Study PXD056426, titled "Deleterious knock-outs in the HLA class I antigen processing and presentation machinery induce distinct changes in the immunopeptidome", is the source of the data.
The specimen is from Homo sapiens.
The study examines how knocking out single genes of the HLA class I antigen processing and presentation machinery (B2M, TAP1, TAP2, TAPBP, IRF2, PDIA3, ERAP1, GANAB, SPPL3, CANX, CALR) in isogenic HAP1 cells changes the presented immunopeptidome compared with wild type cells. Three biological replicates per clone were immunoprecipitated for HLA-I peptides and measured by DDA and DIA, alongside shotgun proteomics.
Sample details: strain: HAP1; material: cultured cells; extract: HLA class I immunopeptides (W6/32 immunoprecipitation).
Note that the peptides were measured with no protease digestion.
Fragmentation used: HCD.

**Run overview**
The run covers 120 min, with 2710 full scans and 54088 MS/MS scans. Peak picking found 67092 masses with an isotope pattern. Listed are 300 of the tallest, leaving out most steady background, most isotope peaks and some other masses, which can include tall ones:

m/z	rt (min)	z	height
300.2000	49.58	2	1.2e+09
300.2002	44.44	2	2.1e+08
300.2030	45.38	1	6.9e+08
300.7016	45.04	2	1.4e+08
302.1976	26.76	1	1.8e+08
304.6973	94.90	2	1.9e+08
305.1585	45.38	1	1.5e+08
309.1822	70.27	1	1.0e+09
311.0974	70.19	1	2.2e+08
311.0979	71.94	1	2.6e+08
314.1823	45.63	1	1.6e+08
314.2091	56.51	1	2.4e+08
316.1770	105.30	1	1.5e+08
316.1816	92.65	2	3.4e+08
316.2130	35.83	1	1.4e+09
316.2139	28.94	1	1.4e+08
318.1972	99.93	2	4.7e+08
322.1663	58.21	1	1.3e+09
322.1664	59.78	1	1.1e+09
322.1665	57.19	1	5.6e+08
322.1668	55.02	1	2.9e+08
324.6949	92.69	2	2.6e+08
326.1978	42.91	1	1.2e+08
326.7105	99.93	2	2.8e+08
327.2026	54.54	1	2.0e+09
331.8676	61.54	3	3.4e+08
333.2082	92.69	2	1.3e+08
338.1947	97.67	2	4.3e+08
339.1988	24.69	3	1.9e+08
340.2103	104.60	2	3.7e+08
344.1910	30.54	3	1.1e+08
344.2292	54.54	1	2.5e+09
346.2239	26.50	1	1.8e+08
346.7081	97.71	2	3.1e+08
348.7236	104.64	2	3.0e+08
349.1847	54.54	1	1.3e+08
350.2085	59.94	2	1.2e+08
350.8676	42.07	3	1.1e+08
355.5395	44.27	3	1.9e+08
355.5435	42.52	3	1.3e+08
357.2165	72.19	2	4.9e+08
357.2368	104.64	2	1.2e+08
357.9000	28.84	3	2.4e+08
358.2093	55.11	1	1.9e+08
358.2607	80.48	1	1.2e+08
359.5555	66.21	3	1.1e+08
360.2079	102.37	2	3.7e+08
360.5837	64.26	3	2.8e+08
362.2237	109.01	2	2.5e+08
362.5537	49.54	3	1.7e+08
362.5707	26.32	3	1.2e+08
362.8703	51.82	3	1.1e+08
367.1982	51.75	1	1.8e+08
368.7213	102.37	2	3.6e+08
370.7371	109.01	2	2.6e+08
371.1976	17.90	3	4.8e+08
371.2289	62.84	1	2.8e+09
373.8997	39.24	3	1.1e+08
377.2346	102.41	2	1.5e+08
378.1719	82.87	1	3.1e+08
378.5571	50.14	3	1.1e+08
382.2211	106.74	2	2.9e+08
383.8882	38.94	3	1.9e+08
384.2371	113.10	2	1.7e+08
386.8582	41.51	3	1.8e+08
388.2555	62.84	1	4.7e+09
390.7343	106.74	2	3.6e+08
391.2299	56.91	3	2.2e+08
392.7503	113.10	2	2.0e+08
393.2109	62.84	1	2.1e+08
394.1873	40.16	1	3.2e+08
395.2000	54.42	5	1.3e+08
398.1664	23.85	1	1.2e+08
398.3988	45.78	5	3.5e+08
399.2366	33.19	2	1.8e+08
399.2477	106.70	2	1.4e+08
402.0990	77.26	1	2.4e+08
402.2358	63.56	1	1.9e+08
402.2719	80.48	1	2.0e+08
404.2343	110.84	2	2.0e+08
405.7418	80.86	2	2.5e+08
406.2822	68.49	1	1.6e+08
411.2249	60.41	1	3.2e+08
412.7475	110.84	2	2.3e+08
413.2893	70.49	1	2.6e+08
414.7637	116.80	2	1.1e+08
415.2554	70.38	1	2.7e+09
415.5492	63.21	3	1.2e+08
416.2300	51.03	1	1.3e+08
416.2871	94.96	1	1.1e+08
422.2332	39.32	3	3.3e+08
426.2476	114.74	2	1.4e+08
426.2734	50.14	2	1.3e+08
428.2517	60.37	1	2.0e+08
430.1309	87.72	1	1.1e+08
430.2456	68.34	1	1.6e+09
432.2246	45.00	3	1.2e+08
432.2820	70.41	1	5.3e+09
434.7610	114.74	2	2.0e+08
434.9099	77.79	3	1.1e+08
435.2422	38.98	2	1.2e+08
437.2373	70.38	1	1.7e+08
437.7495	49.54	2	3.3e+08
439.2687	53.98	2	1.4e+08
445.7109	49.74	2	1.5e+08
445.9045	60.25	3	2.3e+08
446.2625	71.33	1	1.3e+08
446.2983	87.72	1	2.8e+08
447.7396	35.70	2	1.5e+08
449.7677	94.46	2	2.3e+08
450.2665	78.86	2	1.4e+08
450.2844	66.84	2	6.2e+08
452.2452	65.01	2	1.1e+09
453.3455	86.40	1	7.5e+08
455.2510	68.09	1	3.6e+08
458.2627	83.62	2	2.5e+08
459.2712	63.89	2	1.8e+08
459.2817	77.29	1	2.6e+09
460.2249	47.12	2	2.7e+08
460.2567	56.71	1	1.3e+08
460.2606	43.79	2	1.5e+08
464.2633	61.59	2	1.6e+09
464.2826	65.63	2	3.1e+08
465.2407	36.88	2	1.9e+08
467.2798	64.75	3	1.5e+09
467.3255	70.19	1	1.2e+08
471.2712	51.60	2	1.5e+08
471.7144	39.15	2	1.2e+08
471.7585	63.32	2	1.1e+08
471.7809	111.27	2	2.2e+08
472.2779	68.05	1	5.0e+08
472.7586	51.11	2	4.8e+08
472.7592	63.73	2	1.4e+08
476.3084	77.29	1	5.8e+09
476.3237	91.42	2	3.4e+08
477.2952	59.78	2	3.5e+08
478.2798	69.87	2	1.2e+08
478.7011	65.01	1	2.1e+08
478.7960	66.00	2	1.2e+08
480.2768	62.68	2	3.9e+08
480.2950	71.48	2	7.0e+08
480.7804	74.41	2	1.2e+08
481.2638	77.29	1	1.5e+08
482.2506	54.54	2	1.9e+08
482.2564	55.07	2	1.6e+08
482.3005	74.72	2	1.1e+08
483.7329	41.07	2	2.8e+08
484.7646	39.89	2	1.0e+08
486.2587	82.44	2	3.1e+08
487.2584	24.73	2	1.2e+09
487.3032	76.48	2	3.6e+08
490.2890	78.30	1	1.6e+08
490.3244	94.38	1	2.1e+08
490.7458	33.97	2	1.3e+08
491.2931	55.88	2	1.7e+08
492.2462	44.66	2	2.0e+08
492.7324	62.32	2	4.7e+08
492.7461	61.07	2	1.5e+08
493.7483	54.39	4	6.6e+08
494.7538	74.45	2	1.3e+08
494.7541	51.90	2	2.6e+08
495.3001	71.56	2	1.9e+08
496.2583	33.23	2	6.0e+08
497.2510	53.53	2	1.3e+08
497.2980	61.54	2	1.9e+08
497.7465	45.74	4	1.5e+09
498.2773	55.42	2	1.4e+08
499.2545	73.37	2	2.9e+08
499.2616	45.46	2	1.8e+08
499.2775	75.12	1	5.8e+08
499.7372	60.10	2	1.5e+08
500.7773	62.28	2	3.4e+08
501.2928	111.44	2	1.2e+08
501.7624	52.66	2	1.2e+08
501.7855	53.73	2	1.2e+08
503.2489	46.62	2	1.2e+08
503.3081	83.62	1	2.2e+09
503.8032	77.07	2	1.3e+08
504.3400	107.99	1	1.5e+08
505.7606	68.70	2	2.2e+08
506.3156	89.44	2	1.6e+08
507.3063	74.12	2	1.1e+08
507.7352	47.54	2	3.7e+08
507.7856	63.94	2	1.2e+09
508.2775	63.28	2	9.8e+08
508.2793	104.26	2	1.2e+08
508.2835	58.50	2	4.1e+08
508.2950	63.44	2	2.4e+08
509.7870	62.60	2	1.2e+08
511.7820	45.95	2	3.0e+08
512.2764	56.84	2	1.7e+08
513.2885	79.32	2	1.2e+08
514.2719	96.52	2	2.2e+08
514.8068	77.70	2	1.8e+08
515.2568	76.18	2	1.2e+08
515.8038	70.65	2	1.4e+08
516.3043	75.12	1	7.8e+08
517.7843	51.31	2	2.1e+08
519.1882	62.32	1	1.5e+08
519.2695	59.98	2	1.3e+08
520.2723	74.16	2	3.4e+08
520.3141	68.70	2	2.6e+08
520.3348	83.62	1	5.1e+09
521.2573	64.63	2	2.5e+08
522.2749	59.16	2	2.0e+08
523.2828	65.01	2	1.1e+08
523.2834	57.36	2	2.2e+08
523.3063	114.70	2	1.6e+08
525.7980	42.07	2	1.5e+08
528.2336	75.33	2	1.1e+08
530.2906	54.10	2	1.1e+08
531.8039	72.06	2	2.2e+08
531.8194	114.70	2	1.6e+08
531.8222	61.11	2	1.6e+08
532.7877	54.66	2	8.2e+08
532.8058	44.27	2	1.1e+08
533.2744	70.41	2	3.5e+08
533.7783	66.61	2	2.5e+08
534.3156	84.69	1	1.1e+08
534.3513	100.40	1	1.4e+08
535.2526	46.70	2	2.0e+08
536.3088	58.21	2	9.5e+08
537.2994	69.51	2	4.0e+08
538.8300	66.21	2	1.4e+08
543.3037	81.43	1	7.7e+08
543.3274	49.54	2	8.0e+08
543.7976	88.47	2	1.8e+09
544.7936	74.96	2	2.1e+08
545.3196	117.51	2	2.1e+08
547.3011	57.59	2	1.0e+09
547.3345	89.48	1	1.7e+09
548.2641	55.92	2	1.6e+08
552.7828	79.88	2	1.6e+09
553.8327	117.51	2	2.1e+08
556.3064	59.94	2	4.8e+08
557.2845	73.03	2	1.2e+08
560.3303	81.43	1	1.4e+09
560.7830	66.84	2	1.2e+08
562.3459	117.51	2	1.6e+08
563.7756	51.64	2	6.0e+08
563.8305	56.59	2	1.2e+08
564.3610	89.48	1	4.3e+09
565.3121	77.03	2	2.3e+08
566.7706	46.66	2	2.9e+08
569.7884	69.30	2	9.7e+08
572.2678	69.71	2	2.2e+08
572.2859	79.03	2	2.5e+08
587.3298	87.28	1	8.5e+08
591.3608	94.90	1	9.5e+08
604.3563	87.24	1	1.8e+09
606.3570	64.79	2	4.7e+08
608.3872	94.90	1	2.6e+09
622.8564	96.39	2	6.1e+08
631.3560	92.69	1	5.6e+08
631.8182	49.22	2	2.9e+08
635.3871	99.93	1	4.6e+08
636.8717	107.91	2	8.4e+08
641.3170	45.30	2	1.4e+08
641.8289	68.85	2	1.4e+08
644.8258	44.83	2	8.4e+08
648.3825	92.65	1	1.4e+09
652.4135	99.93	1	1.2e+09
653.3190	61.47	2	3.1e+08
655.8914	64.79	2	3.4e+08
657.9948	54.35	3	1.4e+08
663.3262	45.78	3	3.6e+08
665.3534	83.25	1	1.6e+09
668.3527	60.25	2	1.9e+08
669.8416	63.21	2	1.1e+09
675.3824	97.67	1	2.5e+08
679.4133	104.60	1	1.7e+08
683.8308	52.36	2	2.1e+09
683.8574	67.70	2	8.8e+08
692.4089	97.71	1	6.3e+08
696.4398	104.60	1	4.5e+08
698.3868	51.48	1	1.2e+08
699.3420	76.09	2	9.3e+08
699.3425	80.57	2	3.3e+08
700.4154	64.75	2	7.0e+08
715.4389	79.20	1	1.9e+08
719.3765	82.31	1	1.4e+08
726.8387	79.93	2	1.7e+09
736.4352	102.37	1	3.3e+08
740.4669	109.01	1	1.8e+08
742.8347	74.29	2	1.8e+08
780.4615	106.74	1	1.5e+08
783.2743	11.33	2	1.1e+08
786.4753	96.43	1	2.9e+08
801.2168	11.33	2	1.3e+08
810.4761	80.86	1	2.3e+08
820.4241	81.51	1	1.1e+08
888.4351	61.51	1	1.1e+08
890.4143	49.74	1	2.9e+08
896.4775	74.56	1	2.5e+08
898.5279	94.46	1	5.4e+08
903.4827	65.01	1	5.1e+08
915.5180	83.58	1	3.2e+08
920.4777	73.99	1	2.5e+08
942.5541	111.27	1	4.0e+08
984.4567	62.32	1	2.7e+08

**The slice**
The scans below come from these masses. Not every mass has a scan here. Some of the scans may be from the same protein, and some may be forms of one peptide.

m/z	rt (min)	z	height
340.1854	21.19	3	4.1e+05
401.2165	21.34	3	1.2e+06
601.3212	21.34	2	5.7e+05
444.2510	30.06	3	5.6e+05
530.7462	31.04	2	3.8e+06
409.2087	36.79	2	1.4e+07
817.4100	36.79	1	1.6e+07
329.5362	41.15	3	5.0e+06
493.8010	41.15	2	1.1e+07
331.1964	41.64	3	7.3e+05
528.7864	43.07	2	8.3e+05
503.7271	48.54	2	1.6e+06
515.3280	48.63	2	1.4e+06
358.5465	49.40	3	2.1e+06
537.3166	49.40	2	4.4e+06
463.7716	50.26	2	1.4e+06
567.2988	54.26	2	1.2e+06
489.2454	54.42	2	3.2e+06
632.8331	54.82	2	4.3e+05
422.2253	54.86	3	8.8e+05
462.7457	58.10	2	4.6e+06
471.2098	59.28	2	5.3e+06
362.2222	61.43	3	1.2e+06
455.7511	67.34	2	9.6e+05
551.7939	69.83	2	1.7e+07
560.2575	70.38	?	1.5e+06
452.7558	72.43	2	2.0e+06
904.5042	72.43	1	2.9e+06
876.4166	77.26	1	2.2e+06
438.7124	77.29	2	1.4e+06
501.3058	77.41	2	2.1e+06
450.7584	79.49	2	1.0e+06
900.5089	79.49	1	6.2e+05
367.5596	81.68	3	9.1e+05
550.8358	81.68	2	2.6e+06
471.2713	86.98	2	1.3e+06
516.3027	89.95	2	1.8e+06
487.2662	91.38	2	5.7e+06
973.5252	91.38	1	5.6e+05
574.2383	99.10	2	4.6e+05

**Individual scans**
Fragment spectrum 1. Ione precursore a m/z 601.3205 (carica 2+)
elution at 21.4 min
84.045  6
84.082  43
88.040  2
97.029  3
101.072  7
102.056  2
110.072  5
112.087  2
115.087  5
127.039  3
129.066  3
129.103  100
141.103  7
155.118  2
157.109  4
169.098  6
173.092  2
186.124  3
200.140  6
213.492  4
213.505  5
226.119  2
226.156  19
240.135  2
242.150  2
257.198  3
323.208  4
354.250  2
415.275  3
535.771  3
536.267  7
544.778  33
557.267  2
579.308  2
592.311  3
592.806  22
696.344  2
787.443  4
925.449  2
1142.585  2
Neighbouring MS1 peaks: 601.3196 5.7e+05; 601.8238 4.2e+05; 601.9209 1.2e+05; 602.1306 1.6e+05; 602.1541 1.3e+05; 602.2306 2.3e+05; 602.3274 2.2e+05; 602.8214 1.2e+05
Interpreted peaks:
y7: 787.443
b5: 557.267
b9^2: 535.771
y2-18: 242.150
b6-17: 696.344
b8-17: 925.449
p-18^2: 592.311
p-17^2: 592.806
immonium E-18: 84.045
immonium Q: 101.072
immonium E: 102.056
immonium R-17: 112.087
Likeliest peptide: REEAARTQQL
Confidence: good, 90%
Protein: Ubiquinol-cytochrome-c reductase complex assembly factor 3 (UQCC3, Q6UW78)

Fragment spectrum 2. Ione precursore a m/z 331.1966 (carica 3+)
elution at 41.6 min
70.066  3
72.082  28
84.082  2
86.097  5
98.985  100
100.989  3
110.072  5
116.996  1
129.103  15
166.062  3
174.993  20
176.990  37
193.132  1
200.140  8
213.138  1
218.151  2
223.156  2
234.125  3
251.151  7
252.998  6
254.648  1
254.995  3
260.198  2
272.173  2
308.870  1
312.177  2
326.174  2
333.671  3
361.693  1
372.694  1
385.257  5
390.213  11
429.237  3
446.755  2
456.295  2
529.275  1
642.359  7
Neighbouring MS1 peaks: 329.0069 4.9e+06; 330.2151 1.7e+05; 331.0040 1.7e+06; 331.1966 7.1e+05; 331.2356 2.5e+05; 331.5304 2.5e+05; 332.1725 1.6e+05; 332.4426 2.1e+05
Interpreted peaks:
y3 +PRI: 385.257
y3^2: 193.132
y4 +A: 456.295
y6 +GE: 642.359
y7^2 +H: 390.213
y8^2 +L: 446.755
immonium P: 70.066
immonium V: 72.082
immonium L/I: 86.097
immonium H: 110.072
Likeliest peptide: VLHGEAPRI
Confidence: firm, 99%
Protein: Eukaryotic translation initiation factor 3 subunit B (EIF3B, P55884)

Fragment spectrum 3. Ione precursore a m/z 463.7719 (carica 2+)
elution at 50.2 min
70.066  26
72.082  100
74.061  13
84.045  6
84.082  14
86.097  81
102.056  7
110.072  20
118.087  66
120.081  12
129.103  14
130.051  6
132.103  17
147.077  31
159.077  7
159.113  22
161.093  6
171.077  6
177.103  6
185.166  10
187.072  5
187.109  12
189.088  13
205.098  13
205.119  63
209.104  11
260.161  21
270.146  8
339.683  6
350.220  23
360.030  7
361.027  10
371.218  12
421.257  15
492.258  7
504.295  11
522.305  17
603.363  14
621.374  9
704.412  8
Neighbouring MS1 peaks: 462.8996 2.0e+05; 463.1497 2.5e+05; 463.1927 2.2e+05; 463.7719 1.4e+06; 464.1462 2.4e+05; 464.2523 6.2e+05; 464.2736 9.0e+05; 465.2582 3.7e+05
Interpreted peaks:
y1 +V: 118.087
y2 +S: 205.119
b3 +VIH: 350.220
b4 +A: 421.257
b5 +T: 522.305
b6 +V: 621.374
y2-18: 187.109
b5-18: 504.295
b6-18: 603.363
b7-18: 704.412
a2: 185.166
internal-TS-28: 161.093
internal-TS-18: 171.077
internal-TS: 189.088
internal-HA: 209.104
immonium V: 72.082
immonium T: 74.061
immonium L/I: 86.097
immonium H: 110.072
Likeliest peptide: VIHATVTSV
Confidence: firm, 99%
Protein: Prenylcysteine oxidase 1-like (PCYOX1L, Q8NBM8)

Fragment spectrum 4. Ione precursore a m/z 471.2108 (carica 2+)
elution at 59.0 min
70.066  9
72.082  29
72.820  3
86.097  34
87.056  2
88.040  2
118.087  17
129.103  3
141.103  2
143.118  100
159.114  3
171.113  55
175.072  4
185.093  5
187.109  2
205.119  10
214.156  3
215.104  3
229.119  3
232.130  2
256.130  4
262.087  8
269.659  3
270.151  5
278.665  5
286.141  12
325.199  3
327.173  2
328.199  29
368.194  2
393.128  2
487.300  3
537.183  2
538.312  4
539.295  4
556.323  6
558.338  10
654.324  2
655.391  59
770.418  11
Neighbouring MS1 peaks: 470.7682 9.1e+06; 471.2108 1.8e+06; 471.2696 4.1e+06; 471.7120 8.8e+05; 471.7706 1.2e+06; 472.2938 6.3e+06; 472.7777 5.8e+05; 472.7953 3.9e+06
Interpreted peaks:
y1 +V: 118.087
y2 +S: 205.119
b2 +NM[Oxidation]: 262.087
b3 +M: 393.128
b5 +SG: 537.183
y2-18: 187.109
a1: 87.056
immonium V: 72.082
immonium L/I: 86.097
Likeliest peptide: NM[Oxidation]MSGISSV
Confidence: good, 90%
Alternative assignments: NMM[Oxidation]SGISSV (speculative, 10%)
Localization is not certain.
Protein: Casein kinase II subunit alpha (CSNK2A1, P68400)
Likely interfering peptide: GLDPARVNV (2+), giving b2 171.113, y2 232.130, b3 286.141, y4 487.300, y5 558.338, y6 655.391, y7 770.418

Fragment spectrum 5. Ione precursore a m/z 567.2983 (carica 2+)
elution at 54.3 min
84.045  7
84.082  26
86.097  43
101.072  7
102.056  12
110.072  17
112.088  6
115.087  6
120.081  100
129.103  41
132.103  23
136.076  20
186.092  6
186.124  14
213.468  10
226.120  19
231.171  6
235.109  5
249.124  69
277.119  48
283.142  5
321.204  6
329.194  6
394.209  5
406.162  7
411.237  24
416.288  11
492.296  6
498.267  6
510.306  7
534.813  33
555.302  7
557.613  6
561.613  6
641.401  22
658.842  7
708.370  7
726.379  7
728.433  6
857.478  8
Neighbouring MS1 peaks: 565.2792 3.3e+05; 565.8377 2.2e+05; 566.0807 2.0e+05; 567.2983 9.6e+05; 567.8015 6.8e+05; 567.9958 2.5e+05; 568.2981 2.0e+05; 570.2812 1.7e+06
Interpreted peaks:
y1 +L: 132.103
y2 +V: 231.171
y4 +GK: 416.288
y6 +PQ: 641.401
y6^2: 321.204
y7 +S: 728.433
y8 +E: 857.478
b2 +FE: 277.119
b3 +E: 406.162
a2: 249.124
internal-GK: 186.124
internal-PQ: 226.120
internal-PQG: 283.142
internal-PQGK: 411.237
internal-PQGKV: 510.306
immonium E-18: 84.045
immonium K-17: 84.082
immonium L/I: 86.097
immonium Q: 101.072
immonium E: 102.056
immonium F: 120.081
Likeliest peptide: FEESPQGKVL
Confidence: firm, 99%
Protein: Regulating synaptic membrane exocytosis protein 2 (RIMS2, Q9UQ26)

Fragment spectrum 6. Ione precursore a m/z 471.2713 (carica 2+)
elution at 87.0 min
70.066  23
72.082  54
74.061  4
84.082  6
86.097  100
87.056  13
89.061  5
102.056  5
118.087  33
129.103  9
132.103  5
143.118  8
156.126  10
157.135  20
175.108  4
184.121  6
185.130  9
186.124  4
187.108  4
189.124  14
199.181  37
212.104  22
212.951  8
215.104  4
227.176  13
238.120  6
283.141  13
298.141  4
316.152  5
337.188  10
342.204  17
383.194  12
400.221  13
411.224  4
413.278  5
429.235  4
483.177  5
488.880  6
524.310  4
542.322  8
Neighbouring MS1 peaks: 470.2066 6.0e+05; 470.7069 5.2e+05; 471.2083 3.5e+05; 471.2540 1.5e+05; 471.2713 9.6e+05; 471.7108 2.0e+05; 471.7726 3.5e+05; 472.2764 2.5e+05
Interpreted peaks:
y1 +V: 118.087
y2 +A: 189.124
y4 +PN: 400.221
b2 +LL: 227.176
b3 +D: 342.204
b5 +VT: 542.322
y4-17: 383.194
b5-18: 524.310
a2: 199.181
internal-DV-28: 187.108
internal-PN: 212.104
internal-DV: 215.104
internal-PNA: 283.141
internal-DVT-18: 298.141
internal-DVT: 316.152
internal-LDVT: 429.235
immonium P: 70.066
immonium V: 72.082
immonium T: 74.061
immonium L/I: 86.097
immonium N: 87.056
Likeliest peptide: LLDVTPNAV
Confidence: firm, 99%
Protein: Tight junction protein 1 (TJP1, Q07157)

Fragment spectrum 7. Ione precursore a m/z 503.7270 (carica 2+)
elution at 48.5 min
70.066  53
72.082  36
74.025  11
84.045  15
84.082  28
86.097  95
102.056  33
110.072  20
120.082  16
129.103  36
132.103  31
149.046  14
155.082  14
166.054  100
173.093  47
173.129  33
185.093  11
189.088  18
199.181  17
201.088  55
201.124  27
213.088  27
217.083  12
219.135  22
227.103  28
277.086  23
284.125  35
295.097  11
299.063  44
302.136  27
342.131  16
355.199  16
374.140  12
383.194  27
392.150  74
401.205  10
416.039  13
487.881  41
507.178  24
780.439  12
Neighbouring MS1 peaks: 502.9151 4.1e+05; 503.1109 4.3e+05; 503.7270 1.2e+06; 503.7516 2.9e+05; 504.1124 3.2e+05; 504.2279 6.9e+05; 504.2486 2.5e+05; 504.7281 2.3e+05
Interpreted peaks:
y1 +M[Oxidation]: 166.054
y2 +E: 295.097
y3 +P: 392.150
y4 +D: 507.178
b2 +AE: 201.088
b3 +T: 302.136
b4 +V: 401.205
y2-18: 277.086
y3-18: 374.140
b3-18: 284.125
b4-18: 383.194
a2: 173.093
internal-TV-28: 173.129
internal-DP-28: 185.093
internal-TV: 201.124
internal-DP: 213.088
internal-PE: 227.103
internal-DPE: 342.131
immonium P: 70.066
immonium V: 72.082
immonium E-18: 84.045
immonium E: 102.056
Likeliest peptide: AETVVDPEM[Oxidation]
Confidence: firm, 99%
Protein: NEDD8 ultimate buster 1 (NUB1, Q9Y5A7)

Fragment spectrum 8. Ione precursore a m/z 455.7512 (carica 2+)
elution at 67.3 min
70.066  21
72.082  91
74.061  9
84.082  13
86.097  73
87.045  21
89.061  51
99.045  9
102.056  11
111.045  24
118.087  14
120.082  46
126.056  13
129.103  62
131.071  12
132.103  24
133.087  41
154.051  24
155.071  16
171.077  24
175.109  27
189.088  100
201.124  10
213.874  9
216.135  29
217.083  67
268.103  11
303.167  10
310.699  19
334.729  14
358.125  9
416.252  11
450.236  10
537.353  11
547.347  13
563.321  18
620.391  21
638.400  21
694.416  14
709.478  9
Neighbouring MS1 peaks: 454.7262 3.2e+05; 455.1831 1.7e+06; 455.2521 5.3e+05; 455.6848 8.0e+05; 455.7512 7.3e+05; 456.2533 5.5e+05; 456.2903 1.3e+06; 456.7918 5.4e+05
Interpreted peaks:
y1 +L: 132.103
y5: 547.347
y6 +F: 694.416
b2 +SE: 217.083
a2: 189.088
internal-SSK: 303.167
internal-SSKL: 416.252
internal-FSSK: 450.236
immonium K-17: 84.082
immonium L/I: 86.097
immonium E: 102.056
immonium F: 120.082
Likeliest peptide: SEFSSKLL
Confidence: good, 90%
Protein: Cohesin subunit SA-2 (STAG2, Q8N3U4) (or a close relative)

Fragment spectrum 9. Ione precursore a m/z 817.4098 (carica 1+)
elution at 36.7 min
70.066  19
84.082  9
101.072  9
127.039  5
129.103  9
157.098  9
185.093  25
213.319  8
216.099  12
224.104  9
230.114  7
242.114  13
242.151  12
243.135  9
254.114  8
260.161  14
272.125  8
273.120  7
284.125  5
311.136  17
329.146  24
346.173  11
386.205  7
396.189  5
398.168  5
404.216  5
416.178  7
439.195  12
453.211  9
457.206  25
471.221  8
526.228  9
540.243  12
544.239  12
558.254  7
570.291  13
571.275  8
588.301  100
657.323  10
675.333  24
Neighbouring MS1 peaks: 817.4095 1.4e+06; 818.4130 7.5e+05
Interpreted peaks:
y2 +QL: 260.161
y4 +GS: 404.216
y6 +PS: 588.301
y7 +S: 675.333
b3 +AAS: 230.114
b6 +PSG: 471.221
b7 +S: 558.254
y2-18: 242.151
y4-18: 386.205
y6-18: 570.291
y6-17: 571.275
y7-18: 657.323
b5-18: 396.189
b6-18: 453.211
b7-18: 540.243
internal-SP-28: 157.098
internal-SP: 185.093
internal-SQ: 216.099
internal-PSG-18: 224.104
internal-PSG: 242.114
internal-SPS-18: 254.114
internal-SPS: 272.125
internal-GSQ: 273.120
internal-SPSG: 329.146
internal-PSGSQ: 457.206
immonium P: 70.066
immonium Q: 101.072
Likeliest peptide: AASPSGSQL
Confidence: firm, 99%
Protein: U3 small nucleolar RNA-associated protein 4 homolog (UTP4, Q969X6)

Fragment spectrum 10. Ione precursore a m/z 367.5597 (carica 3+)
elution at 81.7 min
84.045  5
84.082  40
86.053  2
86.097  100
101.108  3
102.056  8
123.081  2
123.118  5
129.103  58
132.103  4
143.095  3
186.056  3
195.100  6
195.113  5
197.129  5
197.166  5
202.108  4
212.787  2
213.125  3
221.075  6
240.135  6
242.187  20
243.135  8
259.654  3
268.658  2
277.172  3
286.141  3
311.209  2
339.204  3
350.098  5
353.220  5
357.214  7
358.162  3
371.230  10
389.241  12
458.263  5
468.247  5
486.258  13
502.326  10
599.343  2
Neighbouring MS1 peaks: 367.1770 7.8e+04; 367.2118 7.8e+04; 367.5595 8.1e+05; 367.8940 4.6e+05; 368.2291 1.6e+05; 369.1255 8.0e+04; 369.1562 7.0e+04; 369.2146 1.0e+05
Interpreted peaks:
y1 +I: 132.103
y3 +KE: 389.241
y4 +L: 502.326
b2 +KL: 242.187
b3 +D: 357.214
b4 +E: 486.258
b5 +I: 599.343
y2-18: 243.135
y3-18: 371.230
b3-18: 339.204
b4-18: 468.247
a1: 101.108
a4: 458.263
internal-LDE: 358.162
immonium E-18: 84.045
immonium K-17: 84.082
immonium L/I: 86.097
immonium E: 102.056
Likeliest peptide: KLDEILKEI
Confidence: firm, 98%
Protein: Coronin-1C (CORO1C, Q9ULV4)

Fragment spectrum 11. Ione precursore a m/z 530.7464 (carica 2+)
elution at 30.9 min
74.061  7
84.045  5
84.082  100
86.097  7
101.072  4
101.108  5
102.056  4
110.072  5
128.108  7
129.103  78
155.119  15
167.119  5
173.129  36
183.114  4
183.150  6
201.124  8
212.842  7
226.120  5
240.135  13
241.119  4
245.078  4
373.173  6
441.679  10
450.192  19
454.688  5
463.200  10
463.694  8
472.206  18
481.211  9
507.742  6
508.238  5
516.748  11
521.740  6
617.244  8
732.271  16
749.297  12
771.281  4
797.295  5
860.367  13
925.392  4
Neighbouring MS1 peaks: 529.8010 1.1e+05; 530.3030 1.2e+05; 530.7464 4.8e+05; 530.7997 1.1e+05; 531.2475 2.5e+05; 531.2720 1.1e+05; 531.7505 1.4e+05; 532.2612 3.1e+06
Interpreted peaks:
y9: 860.367
b2 +TV: 201.124
b4 +GD: 373.173
b2-18: 183.114
b3-18: 240.135
b10-18: 925.392
a1: 74.061
a2: 173.129
p-18^2: 521.740
immonium E-18: 84.045
immonium E: 102.056
Likeliest peptide: TVGDEGADTPV
Confidence: tentative, 60%
Protein: Histone-lysine N-methyltransferase EHMT2 (EHMT2, Q96KQ7), if the peptide is right

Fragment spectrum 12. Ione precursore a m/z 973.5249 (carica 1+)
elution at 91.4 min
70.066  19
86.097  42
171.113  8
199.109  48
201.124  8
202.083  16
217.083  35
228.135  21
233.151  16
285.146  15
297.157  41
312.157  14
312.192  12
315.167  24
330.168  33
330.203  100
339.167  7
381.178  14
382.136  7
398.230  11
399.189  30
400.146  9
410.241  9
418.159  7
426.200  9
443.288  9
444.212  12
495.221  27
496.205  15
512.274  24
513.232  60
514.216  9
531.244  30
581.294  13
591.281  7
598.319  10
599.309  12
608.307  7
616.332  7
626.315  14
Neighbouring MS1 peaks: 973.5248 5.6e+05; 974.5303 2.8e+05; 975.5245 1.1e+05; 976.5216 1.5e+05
Interpreted peaks:
y2 +TI: 233.151
y3 +P: 330.203
y4 +L: 443.288
b2 +SE: 217.083
b3 +I: 330.168
b4 +N: 444.212
b5 +S: 531.244
y3-18: 312.192
b4-18: 426.200
b5-18: 513.232
b5-17: 514.216
b6-18: 626.315
internal-PT-28: 171.113
internal-PT: 199.109
internal-SL: 201.124
internal-NS: 202.083
internal-IN: 228.135
internal-INS-18: 297.157
internal-INS: 315.167
immonium P: 70.066
immonium L/I: 86.097
Likeliest peptide: SEINSLPTI
Confidence: firm, 99%
Protein: Nucleolar protein 10 (NOL10, Q9BSC4)

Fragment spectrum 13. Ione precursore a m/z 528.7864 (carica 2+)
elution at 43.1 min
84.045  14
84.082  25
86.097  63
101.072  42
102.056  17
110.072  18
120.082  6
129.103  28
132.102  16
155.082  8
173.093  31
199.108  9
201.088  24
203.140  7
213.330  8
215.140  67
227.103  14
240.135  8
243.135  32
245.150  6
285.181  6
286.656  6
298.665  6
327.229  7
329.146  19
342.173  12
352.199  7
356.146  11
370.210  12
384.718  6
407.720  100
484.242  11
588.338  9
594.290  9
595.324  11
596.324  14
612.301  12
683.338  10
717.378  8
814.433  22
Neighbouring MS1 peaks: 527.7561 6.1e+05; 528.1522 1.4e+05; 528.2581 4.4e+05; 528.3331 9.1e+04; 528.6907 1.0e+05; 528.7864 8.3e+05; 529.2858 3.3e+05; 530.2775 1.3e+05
Interpreted peaks:
y1 +L: 132.102
y2 +A: 203.140
y5 +EKQ: 588.338
y6 +E: 717.378
y7 +P: 814.433
y7^2: 407.720
b2 +LE: 243.135
a2: 215.140
internal-EP-28: 199.108
internal-EP: 227.103
internal-EPE: 356.146
internal-PEEK: 484.242
internal-PEEKQ: 612.301
internal-PEEKQA: 683.338
immonium E-18: 84.045
immonium K-17: 84.082
immonium L/I: 86.097
immonium Q: 101.072
immonium E: 102.056
Likeliest peptide: LEPEEKQAL
Confidence: firm, 99%
Protein: HIRA-interacting protein 3 (HIRIP3, Q9BW71)

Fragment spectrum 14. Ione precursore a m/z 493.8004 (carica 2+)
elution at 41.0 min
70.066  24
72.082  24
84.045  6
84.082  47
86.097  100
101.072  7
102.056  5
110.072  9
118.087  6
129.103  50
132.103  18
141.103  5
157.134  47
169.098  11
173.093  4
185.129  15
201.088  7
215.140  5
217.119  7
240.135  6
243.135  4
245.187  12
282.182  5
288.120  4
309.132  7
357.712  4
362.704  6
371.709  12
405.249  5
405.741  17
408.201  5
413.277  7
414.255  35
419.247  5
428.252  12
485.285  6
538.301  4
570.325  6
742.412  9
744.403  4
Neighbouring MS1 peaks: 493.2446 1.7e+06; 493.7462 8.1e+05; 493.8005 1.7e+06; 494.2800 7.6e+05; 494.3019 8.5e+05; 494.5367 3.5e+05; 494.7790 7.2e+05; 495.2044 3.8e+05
Interpreted peaks:
y1 +L: 132.103
y2 +I: 245.187
y4 +PA: 413.277
b7: 742.412
b7^2: 371.709
b8^2 +I: 428.252
b2-18: 240.135
b7-18^2: 362.704
b8-18^2: 419.247
p-17^2: 485.285
internal-PAI: 282.182
immonium P: 70.066
immonium E-18: 84.045
immonium K-17: 84.082
immonium L/I: 86.097
immonium E: 102.056
Likeliest peptide: KESKTPAIL
Confidence: good, 90%
Protein: Catenin delta-1 (CTNND1, O60716)

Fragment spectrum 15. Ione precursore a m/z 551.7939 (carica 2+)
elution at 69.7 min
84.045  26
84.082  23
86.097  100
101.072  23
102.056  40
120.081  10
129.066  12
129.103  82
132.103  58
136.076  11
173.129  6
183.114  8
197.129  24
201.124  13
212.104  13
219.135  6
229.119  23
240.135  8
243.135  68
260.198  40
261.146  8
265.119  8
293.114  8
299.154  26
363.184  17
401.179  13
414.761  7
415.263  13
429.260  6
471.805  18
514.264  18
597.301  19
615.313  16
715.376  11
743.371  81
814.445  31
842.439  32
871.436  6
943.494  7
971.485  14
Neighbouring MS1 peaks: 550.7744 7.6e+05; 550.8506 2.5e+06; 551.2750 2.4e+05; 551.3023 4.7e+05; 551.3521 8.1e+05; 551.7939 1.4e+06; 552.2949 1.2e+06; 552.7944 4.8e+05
Interpreted peaks:
y1 +L: 132.103
y2 +E: 261.146
b3 +RED: 401.179
b4 +L: 514.264
b5 +T: 615.313
b6 +Q: 743.371
b7 +V: 842.439
b8 +E: 971.485
y2-18: 243.135
b5-18: 597.301
b5-18^2: 299.154
b6-18^2: 363.184
a6: 715.376
a7: 814.445
a8: 943.494
internal-DL-28: 201.124
internal-DL: 229.119
immonium E-18: 84.045
immonium L/I: 86.097
immonium Q: 101.072
immonium E: 102.056
Likeliest peptide: REDLTQVEL
Confidence: firm, 99%
Protein: Centrosomal protein of 192 kDa (CEP192, Q8TEP8)

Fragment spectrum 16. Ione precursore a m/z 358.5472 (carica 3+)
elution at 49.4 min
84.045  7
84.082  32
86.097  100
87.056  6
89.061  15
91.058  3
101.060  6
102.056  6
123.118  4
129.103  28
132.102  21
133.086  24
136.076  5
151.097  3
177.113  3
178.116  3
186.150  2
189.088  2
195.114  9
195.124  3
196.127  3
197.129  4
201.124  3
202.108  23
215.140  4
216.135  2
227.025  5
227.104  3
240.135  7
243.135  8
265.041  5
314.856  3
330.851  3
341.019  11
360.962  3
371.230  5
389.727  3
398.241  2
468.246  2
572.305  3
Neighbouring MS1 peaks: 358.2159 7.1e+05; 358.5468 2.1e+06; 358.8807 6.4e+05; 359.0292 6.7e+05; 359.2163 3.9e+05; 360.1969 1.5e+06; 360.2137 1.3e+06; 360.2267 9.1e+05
Interpreted peaks:
y1 +L: 132.102
b3 +KEL: 371.230
b4^2 +N: 243.135
b5 +S: 572.305
b2-18: 240.135
b3-18^2: 177.113
b4-17: 468.246
b7-18^2: 398.241
immonium E-18: 84.045
immonium K-17: 84.082
immonium L/I: 86.097
immonium N: 87.056
immonium E: 102.056
Likeliest peptide: KELNSKLEL
Confidence: good, 95%
Protein: Cohesin subunit SA-2 (STAG2, Q8N3U4)

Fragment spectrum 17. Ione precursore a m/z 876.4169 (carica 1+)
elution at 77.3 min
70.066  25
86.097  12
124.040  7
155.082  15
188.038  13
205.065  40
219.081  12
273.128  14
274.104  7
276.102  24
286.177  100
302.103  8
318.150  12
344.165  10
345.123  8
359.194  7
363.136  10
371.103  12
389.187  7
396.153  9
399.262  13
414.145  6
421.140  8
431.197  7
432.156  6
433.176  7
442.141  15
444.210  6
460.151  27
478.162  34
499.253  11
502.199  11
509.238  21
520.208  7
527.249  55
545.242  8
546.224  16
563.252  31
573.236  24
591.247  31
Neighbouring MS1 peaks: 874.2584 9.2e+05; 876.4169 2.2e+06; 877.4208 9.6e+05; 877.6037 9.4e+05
Interpreted peaks:
y3 +PGL: 286.177
y4 +I: 399.262
b2 +GM[Oxidation]: 205.065
b3 +A: 276.102
b4 +S: 363.136
b5 +D: 478.162
b6 +I: 591.247
b4-18: 345.123
b5-18: 460.151
b6-64: 527.249
b6-18: 573.236
a6: 563.252
internal-PG: 155.082
internal-M[Oxidation]A: 219.081
internal-ASD: 274.104
internal-M[Oxidation]ASD: 421.140
immonium P: 70.066
immonium L/I: 86.097
Likeliest peptide: GM[Oxidation]ASDIPGL
Confidence: firm, 99%
Protein: Golgi-specific brefeldin A-resistance guanine nucleotide exchange factor 1 (GBF1, Q92538)

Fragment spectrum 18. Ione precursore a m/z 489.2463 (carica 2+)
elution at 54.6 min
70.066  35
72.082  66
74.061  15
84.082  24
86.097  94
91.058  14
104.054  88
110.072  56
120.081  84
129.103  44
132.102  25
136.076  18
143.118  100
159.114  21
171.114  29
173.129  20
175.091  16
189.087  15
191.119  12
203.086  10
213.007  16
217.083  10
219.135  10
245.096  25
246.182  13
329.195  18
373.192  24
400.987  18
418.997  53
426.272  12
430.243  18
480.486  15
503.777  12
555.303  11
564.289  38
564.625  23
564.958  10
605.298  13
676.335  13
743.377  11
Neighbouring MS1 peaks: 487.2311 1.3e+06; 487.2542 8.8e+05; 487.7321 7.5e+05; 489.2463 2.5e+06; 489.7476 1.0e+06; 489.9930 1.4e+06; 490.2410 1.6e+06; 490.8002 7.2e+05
Interpreted peaks:
y2 +KV: 246.182
y5 +DPM[Oxidation]: 605.298
y6 +A: 676.335
b2 +GL: 171.114
b4 +MA: 373.192
y4-64: 426.272
y7-64: 743.377
a2: 143.118
internal-MA-28: 175.091
internal-MA: 203.086
internal-PM[Oxidation]: 245.096
immonium P: 70.066
immonium V: 72.082
immonium K-17: 84.082
immonium L/I: 86.097
immonium M: 104.054
Likeliest peptide: GLMADPM[Oxidation]KV
Confidence: firm, 98%
Protein: Nuclear receptor corepressor 2 (NCOR2, Q9Y618)

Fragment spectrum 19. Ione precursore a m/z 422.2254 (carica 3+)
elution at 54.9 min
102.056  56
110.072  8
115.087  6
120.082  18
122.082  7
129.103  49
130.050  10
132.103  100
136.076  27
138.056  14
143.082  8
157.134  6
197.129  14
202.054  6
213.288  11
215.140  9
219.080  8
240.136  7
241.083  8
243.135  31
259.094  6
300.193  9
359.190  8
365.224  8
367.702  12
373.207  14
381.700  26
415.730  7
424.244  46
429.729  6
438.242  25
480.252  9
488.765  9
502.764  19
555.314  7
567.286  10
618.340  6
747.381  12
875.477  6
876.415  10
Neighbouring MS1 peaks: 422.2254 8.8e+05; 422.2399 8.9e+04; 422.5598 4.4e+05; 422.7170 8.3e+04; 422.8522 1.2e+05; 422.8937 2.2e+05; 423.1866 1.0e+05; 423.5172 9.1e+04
Interpreted peaks:
y1 +L: 132.103
b6^2: 381.700
b7 +L: 875.477
b7^2: 438.242
b8^2 +E: 502.764
b9^2 +E: 567.286
y2-18: 243.135
b2-18: 240.136
b7-17^2: 429.729
immonium E: 102.056
immonium Y: 136.076
Likeliest peptide: KEYRNALEEL
Confidence: good, 90%
Protein: 1-phosphatidylinositol 3-phosphate 5-kinase (PIKFYVE, Q9Y2I7)

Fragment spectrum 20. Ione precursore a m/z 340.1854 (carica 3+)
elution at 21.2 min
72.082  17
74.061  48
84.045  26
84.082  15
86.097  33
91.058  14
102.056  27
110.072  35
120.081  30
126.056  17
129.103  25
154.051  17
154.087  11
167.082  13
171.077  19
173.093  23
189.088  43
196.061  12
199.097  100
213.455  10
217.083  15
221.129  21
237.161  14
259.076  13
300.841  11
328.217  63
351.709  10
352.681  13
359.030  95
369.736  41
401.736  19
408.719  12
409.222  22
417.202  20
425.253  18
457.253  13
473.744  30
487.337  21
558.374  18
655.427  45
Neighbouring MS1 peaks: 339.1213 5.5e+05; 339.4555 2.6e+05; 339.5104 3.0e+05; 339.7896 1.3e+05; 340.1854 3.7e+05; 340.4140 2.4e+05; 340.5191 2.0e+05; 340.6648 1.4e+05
Interpreted peaks:
y4: 487.337
y5 +A: 558.374
y6 +P: 655.427
y6^2: 328.217
y7^2 +M[Oxidation]: 401.736
b2 +SE: 217.083
y7-64^2: 369.736
y8-18^2: 457.253
a2: 189.088
immonium E-18: 84.045
immonium K-17: 84.082
immonium L/I: 86.097
immonium E: 102.056
Likeliest peptide: SEM[Oxidation]PAAKRL
Confidence: firm, 99%
Protein: General transcription factor IIF subunit 1 (GTF2F1, P35269)

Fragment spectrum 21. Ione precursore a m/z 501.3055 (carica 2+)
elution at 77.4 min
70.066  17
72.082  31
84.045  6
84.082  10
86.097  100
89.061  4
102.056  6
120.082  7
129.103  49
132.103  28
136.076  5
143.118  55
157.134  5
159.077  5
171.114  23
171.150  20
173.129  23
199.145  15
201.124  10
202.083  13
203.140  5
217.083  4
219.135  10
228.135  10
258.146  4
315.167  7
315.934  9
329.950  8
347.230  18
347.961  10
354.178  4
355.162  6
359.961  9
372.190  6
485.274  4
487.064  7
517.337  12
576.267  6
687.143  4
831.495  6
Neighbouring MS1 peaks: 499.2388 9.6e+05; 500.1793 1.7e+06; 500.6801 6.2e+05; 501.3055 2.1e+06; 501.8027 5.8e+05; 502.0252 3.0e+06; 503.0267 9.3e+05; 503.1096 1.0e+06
Interpreted peaks:
y1 +I: 132.103
y2 +S: 219.135
y3 +K: 347.230
y5 +GI: 517.337
y8 +SNL: 831.495
b2 +GL: 171.114
b3 +S: 258.146
b4 +N: 372.190
b5 +L: 485.274
y2-18: 201.124
b4-18: 354.178
b4-17: 355.162
a2: 143.118
internal-SN: 202.083
internal-NL: 228.135
internal-LSN: 315.167
immonium K-17: 84.082
immonium L/I: 86.097
Likeliest peptide: GLSNLGIKSI
Confidence: firm, 99%
Protein: Trafficking protein particle complex subunit 6B (TRAPPC6B, Q86SZ2)

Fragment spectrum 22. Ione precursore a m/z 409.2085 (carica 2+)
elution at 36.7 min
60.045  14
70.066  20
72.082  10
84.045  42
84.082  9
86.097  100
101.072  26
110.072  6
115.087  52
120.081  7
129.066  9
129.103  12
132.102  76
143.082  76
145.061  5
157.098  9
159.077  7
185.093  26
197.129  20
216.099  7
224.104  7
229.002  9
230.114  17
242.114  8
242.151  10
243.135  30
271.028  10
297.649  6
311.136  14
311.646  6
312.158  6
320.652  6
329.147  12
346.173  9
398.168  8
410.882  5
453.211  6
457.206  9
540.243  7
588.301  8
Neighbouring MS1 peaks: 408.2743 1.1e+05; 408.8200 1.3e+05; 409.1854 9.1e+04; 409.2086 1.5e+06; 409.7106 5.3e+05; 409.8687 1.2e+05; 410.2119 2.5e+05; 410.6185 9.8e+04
Interpreted peaks:
y1 +I: 132.102
b2 +PS: 185.093
b3 +G: 242.114
b4 +S: 329.147
b5 +Q: 457.206
y2-18: 242.151
y2-17: 243.135
b3-18: 224.104
b4-18: 311.136
b6-18: 540.243
a2: 157.098
internal-SG: 145.061
internal-SQ: 216.099
internal-QT: 230.114
immonium S: 60.045
immonium P: 70.066
immonium Q-17: 84.045
immonium L/I: 86.097
immonium Q: 101.072
Likeliest peptide: PSGSQTQI
Confidence: good, 85%

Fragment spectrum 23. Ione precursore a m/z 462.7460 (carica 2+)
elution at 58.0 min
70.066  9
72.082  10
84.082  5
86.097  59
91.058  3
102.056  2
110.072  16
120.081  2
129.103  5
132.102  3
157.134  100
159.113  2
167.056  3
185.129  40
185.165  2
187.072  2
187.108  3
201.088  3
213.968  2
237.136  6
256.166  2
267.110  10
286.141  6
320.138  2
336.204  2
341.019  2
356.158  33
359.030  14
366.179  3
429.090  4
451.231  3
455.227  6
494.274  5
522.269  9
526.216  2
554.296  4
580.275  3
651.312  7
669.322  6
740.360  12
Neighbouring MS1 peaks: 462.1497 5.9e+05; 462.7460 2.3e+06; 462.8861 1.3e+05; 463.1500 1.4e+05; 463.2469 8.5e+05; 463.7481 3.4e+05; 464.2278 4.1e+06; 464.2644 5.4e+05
Interpreted peaks:
y3 +HEA: 356.158
y4 +V: 455.227
y5 +V: 554.296
y6 +D: 669.322
y7 +A: 740.360
b2 +AL: 185.129
b3 +A: 256.166
y2-18: 201.088
y6-18: 651.312
a2: 157.134
internal-AD: 187.072
internal-VH: 237.136
internal-HE: 267.110
internal-ADV: 286.141
internal-VVH: 336.204
internal-VHE: 366.179
internal-DVVH: 451.231
immonium V: 72.082
immonium L/I: 86.097
immonium E: 102.056
immonium H: 110.072
Likeliest peptide: ALADVVHEA
Confidence: firm, 99%
Protein: 5-oxoprolinase (OPLAH, O14841)

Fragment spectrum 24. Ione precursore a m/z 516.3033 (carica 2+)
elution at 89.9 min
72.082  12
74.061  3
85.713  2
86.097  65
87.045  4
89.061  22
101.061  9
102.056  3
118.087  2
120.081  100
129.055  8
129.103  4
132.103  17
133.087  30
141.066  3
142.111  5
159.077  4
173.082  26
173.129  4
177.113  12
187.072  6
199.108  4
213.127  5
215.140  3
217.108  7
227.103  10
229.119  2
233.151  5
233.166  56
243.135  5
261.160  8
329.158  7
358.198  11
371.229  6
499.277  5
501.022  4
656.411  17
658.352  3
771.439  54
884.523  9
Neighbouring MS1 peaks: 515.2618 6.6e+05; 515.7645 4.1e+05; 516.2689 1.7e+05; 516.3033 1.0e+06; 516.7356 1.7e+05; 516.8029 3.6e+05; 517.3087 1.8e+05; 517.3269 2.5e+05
Interpreted peaks:
y1 +L: 132.103
y2 +T: 233.151
y6: 656.411
y7 +D: 771.439
y8 +L: 884.523
b2 +FL: 261.160
y2-18: 215.140
a2: 233.166
internal-LD: 229.119
internal-DGR: 329.158
immonium T: 74.061
immonium L/I: 86.097
immonium F: 120.081
Likeliest peptide: FLDGRPLTL
Confidence: firm, 99%
Protein: Ubiquitin-like-conjugating enzyme ATG10 (ATG10, Q9H0Y0)

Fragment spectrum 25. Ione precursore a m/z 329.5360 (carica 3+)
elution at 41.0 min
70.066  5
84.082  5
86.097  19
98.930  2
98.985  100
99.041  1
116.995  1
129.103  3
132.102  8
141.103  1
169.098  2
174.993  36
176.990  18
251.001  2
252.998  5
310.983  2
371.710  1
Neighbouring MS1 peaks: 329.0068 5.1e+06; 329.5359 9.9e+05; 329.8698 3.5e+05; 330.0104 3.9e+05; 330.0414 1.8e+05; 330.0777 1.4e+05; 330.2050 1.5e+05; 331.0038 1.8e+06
Interpreted peaks:
y1 +L: 132.102
b7^2: 371.710
immonium P: 70.066
immonium K-17: 84.082
immonium L/I: 86.097
Likeliest peptide: KESKTPAIL
Confidence: fair, 80%
Protein: Catenin delta-1 (CTNND1, O60716), if the peptide is right

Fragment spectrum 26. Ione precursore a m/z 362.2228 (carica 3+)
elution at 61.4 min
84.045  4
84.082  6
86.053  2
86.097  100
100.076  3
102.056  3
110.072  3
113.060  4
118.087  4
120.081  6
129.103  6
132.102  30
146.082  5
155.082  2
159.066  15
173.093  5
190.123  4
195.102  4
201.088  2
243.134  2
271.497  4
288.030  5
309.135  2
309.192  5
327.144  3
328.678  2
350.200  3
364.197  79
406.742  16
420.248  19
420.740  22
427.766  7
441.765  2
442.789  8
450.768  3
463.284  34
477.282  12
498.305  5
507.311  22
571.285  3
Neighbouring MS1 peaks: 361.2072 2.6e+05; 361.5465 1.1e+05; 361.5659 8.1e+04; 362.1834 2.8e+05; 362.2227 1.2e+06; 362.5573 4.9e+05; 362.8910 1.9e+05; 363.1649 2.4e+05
Interpreted peaks:
y1 +L: 132.102
y7^2: 442.789
y8^2 +E: 507.311
b2 +AE: 201.088
b5 +RVD: 571.285
b6^2 +R: 364.197
b7^2 +I: 420.740
b8^2 +I: 477.282
y8-18^2: 498.305
a2: 173.093
immonium E-18: 84.045
immonium L/I: 86.097
immonium E: 102.056
Likeliest peptide: AERVDRIIL
Confidence: firm, 99%
Protein: EH domain-containing protein 1 (EHD1, Q9H4M9) (or a close relative)

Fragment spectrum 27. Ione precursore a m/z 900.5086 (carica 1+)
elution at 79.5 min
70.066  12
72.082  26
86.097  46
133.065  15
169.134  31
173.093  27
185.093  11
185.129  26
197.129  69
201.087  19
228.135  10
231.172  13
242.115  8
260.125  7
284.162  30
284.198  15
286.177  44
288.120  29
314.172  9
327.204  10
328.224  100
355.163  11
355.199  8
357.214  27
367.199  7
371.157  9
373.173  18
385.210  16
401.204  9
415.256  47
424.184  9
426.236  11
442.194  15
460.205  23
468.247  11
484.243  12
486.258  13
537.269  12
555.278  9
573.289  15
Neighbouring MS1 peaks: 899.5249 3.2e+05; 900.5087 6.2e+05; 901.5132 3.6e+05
Interpreted peaks:
y2 +VI: 231.172
y3 +P: 328.224
y4 +S: 415.256
b2 +TA: 173.093
b3 +I: 286.177
b4 +A: 357.214
b5 +E: 486.258
b6 +S: 573.289
b5-18: 468.247
b6-18: 555.278
internal-PV-28: 169.134
internal-SP: 185.093
internal-AI: 185.129
internal-PV: 197.129
internal-AE: 201.087
internal-SPV: 284.162
internal-AES: 288.120
internal-IAE: 314.172
internal-AIAE: 385.210
internal-IAES: 401.204
immonium P: 70.066
immonium V: 72.082
immonium L/I: 86.097
Likeliest peptide: TAIAESPVI
Confidence: firm, 99%
Protein: Centrosomal protein of 192 kDa (CEP192, Q8TEP8)

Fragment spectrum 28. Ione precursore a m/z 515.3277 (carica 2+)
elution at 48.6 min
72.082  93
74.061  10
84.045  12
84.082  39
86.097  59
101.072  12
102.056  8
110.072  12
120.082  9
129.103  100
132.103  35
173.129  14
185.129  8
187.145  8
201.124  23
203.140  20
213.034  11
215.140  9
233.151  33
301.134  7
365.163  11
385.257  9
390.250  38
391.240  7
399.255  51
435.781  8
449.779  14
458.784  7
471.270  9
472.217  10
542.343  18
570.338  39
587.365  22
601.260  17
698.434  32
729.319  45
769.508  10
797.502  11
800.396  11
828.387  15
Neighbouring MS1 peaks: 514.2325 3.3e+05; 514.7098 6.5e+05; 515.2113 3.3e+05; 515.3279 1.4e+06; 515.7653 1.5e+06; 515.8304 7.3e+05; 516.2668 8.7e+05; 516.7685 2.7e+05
Interpreted peaks:
y1 +L: 132.103
y2 +T: 233.151
b4: 471.270
b5 +V: 570.338
b6 +K: 698.434
b7 +V: 797.502
b7^2: 399.255
b8^2 +T: 449.779
y2-18: 215.140
b7-18^2: 390.250
a5: 542.343
a7: 769.508
internal-VT-28: 173.129
internal-VT: 201.124
immonium V: 72.082
immonium T: 74.061
immonium K-17: 84.082
immonium L/I: 86.097
Likeliest peptide: RVTNVKVTL
Confidence: firm, 99%
Protein: Heat shock protein 75 kDa, mitochondrial (TRAP1, Q12931)
Likely interfering peptide: REDAEQVAL (2+), giving y2 203.140, b4 472.217, b5 601.260, b6 729.319, b7 828.387

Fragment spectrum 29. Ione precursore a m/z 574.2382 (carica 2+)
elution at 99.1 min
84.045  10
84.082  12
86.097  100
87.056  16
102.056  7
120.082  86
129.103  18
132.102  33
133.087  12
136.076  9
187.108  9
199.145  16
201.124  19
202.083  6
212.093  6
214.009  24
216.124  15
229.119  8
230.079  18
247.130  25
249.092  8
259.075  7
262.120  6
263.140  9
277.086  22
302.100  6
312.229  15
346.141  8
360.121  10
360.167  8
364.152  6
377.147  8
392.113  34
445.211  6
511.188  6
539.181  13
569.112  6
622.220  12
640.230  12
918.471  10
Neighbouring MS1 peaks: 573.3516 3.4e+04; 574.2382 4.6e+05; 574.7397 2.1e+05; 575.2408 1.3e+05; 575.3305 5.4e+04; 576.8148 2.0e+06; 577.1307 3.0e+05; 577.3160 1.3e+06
Interpreted peaks:
y1 +L: 132.102
y2 +D: 247.130
b2 +M[Oxidation]E: 277.086
b3 +D: 392.113
b4 +F: 539.181
b5 +T: 640.230
y2-18: 229.119
b2-18: 259.075
b5-18: 622.220
a2: 249.092
a4: 511.188
internal-ND-28: 202.083
internal-ND: 230.079
internal-FN: 262.120
internal-DFT-18: 346.141
internal-DFT: 364.152
internal-FND: 377.147
immonium E-18: 84.045
immonium L/I: 86.097
immonium N: 87.056
immonium E: 102.056
immonium F: 120.082
Likeliest peptide: M[Oxidation]EDFTFNDL
Confidence: firm, 99%
Protein: snRNA-activating protein complex subunit 3 (SNAPC3, Q92966)

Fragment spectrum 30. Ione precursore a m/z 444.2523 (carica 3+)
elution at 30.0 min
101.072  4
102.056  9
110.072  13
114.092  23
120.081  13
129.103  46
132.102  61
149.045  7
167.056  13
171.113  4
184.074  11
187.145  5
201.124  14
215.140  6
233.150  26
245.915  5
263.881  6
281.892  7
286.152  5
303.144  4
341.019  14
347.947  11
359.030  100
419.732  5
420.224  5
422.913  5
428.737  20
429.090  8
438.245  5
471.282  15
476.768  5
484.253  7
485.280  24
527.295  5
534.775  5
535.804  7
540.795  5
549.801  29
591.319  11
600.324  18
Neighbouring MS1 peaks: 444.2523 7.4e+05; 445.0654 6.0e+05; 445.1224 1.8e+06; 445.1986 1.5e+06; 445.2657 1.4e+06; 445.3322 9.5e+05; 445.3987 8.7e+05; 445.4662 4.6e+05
Interpreted peaks:
y1 +L: 132.102
y2 +T: 233.150
b2 +RE: 286.152
b7^2: 428.737
b8^2 +I: 485.280
b9^2 +E: 549.801
b10^2 +T: 600.324
y1-18: 114.092
y2-18: 215.140
b7-18^2: 419.732
b7-17^2: 420.224
b8-17^2: 476.768
b9-18^2: 540.795
b10-18^2: 591.319
p-18^3: 438.245
immonium Q: 101.072
immonium E: 102.056
Likeliest peptide: REKKAQDIETL
Confidence: firm, 99%
Protein: Transcription elongation factor SPT6 (SUPT6H, Q7KZ85)

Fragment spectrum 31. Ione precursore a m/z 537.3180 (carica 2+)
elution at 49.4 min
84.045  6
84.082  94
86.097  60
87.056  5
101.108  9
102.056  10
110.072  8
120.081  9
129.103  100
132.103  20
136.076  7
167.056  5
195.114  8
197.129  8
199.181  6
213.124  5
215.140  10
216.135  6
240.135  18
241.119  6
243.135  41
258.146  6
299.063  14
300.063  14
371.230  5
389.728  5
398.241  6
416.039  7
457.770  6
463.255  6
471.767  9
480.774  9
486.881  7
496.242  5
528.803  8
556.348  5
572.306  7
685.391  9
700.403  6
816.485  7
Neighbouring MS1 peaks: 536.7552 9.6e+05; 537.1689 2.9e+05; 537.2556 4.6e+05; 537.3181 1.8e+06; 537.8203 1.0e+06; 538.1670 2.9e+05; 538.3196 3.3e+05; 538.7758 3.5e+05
The same neutral mass as scan 16, at another charge and at about the same time. Recurring here: that scan's b3, b5 and y1.
Interpreted peaks:
y1 +L: 132.103
y7: 816.485
b2 +KE: 258.146
b3 +L: 371.230
b5 +NS: 572.306
b6 +K: 700.403
b8^2 +LE: 471.767
y2-18: 243.135
y6-18: 685.391
b2-18: 240.135
b2-17: 241.119
b7-18^2: 398.241
b8-17^2: 463.255
a1: 101.108
p-17^2: 528.803
immonium E-18: 84.045
immonium K-17: 84.082
immonium L/I: 86.097
immonium N: 87.056
immonium E: 102.056
Likeliest peptide: KELNSKLEL
Confidence: fair, 65%
Alternative assignments: KELSKNLEL (speculative, 35%)
More than one peptide fits the precursor and some of the fragments.
Protein: Cohesin subunit SA-2 (STAG2, Q8N3U4), if the peptide is right

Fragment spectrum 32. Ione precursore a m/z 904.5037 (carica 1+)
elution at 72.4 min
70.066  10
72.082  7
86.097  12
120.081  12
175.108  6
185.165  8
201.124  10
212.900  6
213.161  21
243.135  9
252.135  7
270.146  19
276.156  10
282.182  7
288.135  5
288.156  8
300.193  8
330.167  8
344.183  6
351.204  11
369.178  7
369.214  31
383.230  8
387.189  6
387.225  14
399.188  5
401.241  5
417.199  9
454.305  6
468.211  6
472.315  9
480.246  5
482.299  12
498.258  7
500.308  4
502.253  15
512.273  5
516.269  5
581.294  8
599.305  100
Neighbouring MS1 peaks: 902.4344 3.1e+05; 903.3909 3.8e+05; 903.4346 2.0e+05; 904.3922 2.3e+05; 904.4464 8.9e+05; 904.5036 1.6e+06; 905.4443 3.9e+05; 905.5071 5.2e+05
Interpreted peaks:
y2 +GV: 175.108
y3 +T: 276.156
b2 +VL: 213.161
b3 +S: 300.193
b4 +S: 387.225
b5 +I: 500.308
y4-18: 387.189
b4-18: 369.214
b5-18: 482.299
a2: 185.165
a5: 472.315
internal-LSS-18: 270.146
internal-LSS: 288.156
internal-SIE: 330.167
internal-IET: 344.183
internal-LSSI: 401.241
internal-SSIE: 417.199
immonium V: 72.082
immonium L/I: 86.097
Likeliest peptide: VLSSIETGV
Confidence: firm, 99%
Protein: Tight junction protein 1 (TJP1, Q07157)

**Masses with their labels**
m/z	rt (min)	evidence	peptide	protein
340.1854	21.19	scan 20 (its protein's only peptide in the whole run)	SEM[Oxidation]PAAKRL	GTF2F1 (rests on one peptide)
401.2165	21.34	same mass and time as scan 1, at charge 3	REEAARTQQL	UQCC3
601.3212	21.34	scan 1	REEAARTQQL	UQCC3
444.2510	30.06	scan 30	REKKAQDIETL	SUPT6H
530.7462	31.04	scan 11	TVGDEGADTPV (uncertain)	EHMT2, if the peptide is right
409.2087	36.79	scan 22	PSGSQTQI	-
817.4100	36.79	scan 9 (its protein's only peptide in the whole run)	AASPSGSQL	UTP4 (rests on one peptide)
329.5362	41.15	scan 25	KESKTPAIL (uncertain)	CTNND1, if the peptide is right
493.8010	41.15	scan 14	KESKTPAIL	CTNND1
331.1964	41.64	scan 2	VLHGEAPRI	EIF3B
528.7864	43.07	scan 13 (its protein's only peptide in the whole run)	LEPEEKQAL	HIRIP3 (rests on one peptide)
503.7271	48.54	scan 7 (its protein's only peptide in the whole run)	AETVVDPEM[Oxidation]	NUB1 (rests on one peptide)
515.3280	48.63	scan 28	RVTNVKVTL	TRAP1
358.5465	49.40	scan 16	KELNSKLEL	STAG2
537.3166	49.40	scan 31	KELNSKLEL (uncertain)	STAG2, if the peptide is right
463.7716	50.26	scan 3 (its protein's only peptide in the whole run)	VIHATVTSV	PCYOX1L (rests on one peptide)
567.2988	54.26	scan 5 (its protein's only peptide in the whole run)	FEESPQGKVL	RIMS2 (rests on one peptide)
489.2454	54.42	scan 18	GLMADPM[Oxidation]KV	NCOR2
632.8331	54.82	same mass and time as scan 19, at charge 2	KEYRNALEEL	PIKFYVE
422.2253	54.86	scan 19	KEYRNALEEL	PIKFYVE
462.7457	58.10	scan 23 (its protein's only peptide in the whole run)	ALADVVHEA	OPLAH (rests on one peptide)
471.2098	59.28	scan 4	NM[Oxidation]MSGISSV (site uncertain)	CSNK2A1
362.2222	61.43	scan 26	AERVDRIIL	EHD1 (or a close relative)
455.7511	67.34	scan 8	SEFSSKLL	STAG2 (or a close relative)
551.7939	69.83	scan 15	REDLTQVEL	CEP192
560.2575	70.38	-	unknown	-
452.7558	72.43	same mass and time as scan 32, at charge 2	VLSSIETGV	TJP1
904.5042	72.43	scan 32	VLSSIETGV	TJP1
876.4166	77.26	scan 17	GM[Oxidation]ASDIPGL	GBF1
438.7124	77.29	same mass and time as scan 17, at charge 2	GM[Oxidation]ASDIPGL	GBF1
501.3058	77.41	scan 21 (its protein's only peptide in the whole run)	GLSNLGIKSI	TRAPPC6B (rests on one peptide)
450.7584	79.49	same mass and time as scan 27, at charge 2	TAIAESPVI	CEP192
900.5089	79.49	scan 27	TAIAESPVI	CEP192
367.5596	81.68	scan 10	KLDEILKEI	CORO1C
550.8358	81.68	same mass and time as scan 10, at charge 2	KLDEILKEI	CORO1C
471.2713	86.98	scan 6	LLDVTPNAV	TJP1
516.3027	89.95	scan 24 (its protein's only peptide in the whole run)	FLDGRPLTL	ATG10 (rests on one peptide)
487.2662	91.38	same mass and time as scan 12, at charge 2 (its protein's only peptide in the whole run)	SEINSLPTI	NOL10 (rests on one peptide)
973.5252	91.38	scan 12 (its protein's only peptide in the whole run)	SEINSLPTI	NOL10 (rests on one peptide)
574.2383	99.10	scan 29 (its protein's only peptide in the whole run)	M[Oxidation]EDFTFNDL	SNAPC3 (rests on one peptide)

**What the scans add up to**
- Scans 6 and 32: 2 peptides of Tight junction protein 1 (TJP1, Q07157). These scans cover residues 705-713 and 1646-1654 of its 1748 residues.
- Scans 8 and 16: 2 peptides of Cohesin subunit SA-2 (STAG2, Q8N3U4). These scans cover residues 358-366 and 1004-1011 of its 1231 residues. 1 of the peptides could also come from a close relative. Scan 31 may belong here too.
- Scans 15 and 27: 2 peptides of Centrosomal protein of 192 kDa (CEP192, Q8TEP8). These scans cover residues 1487-1495 and 2229-2237 of its 2537 residues.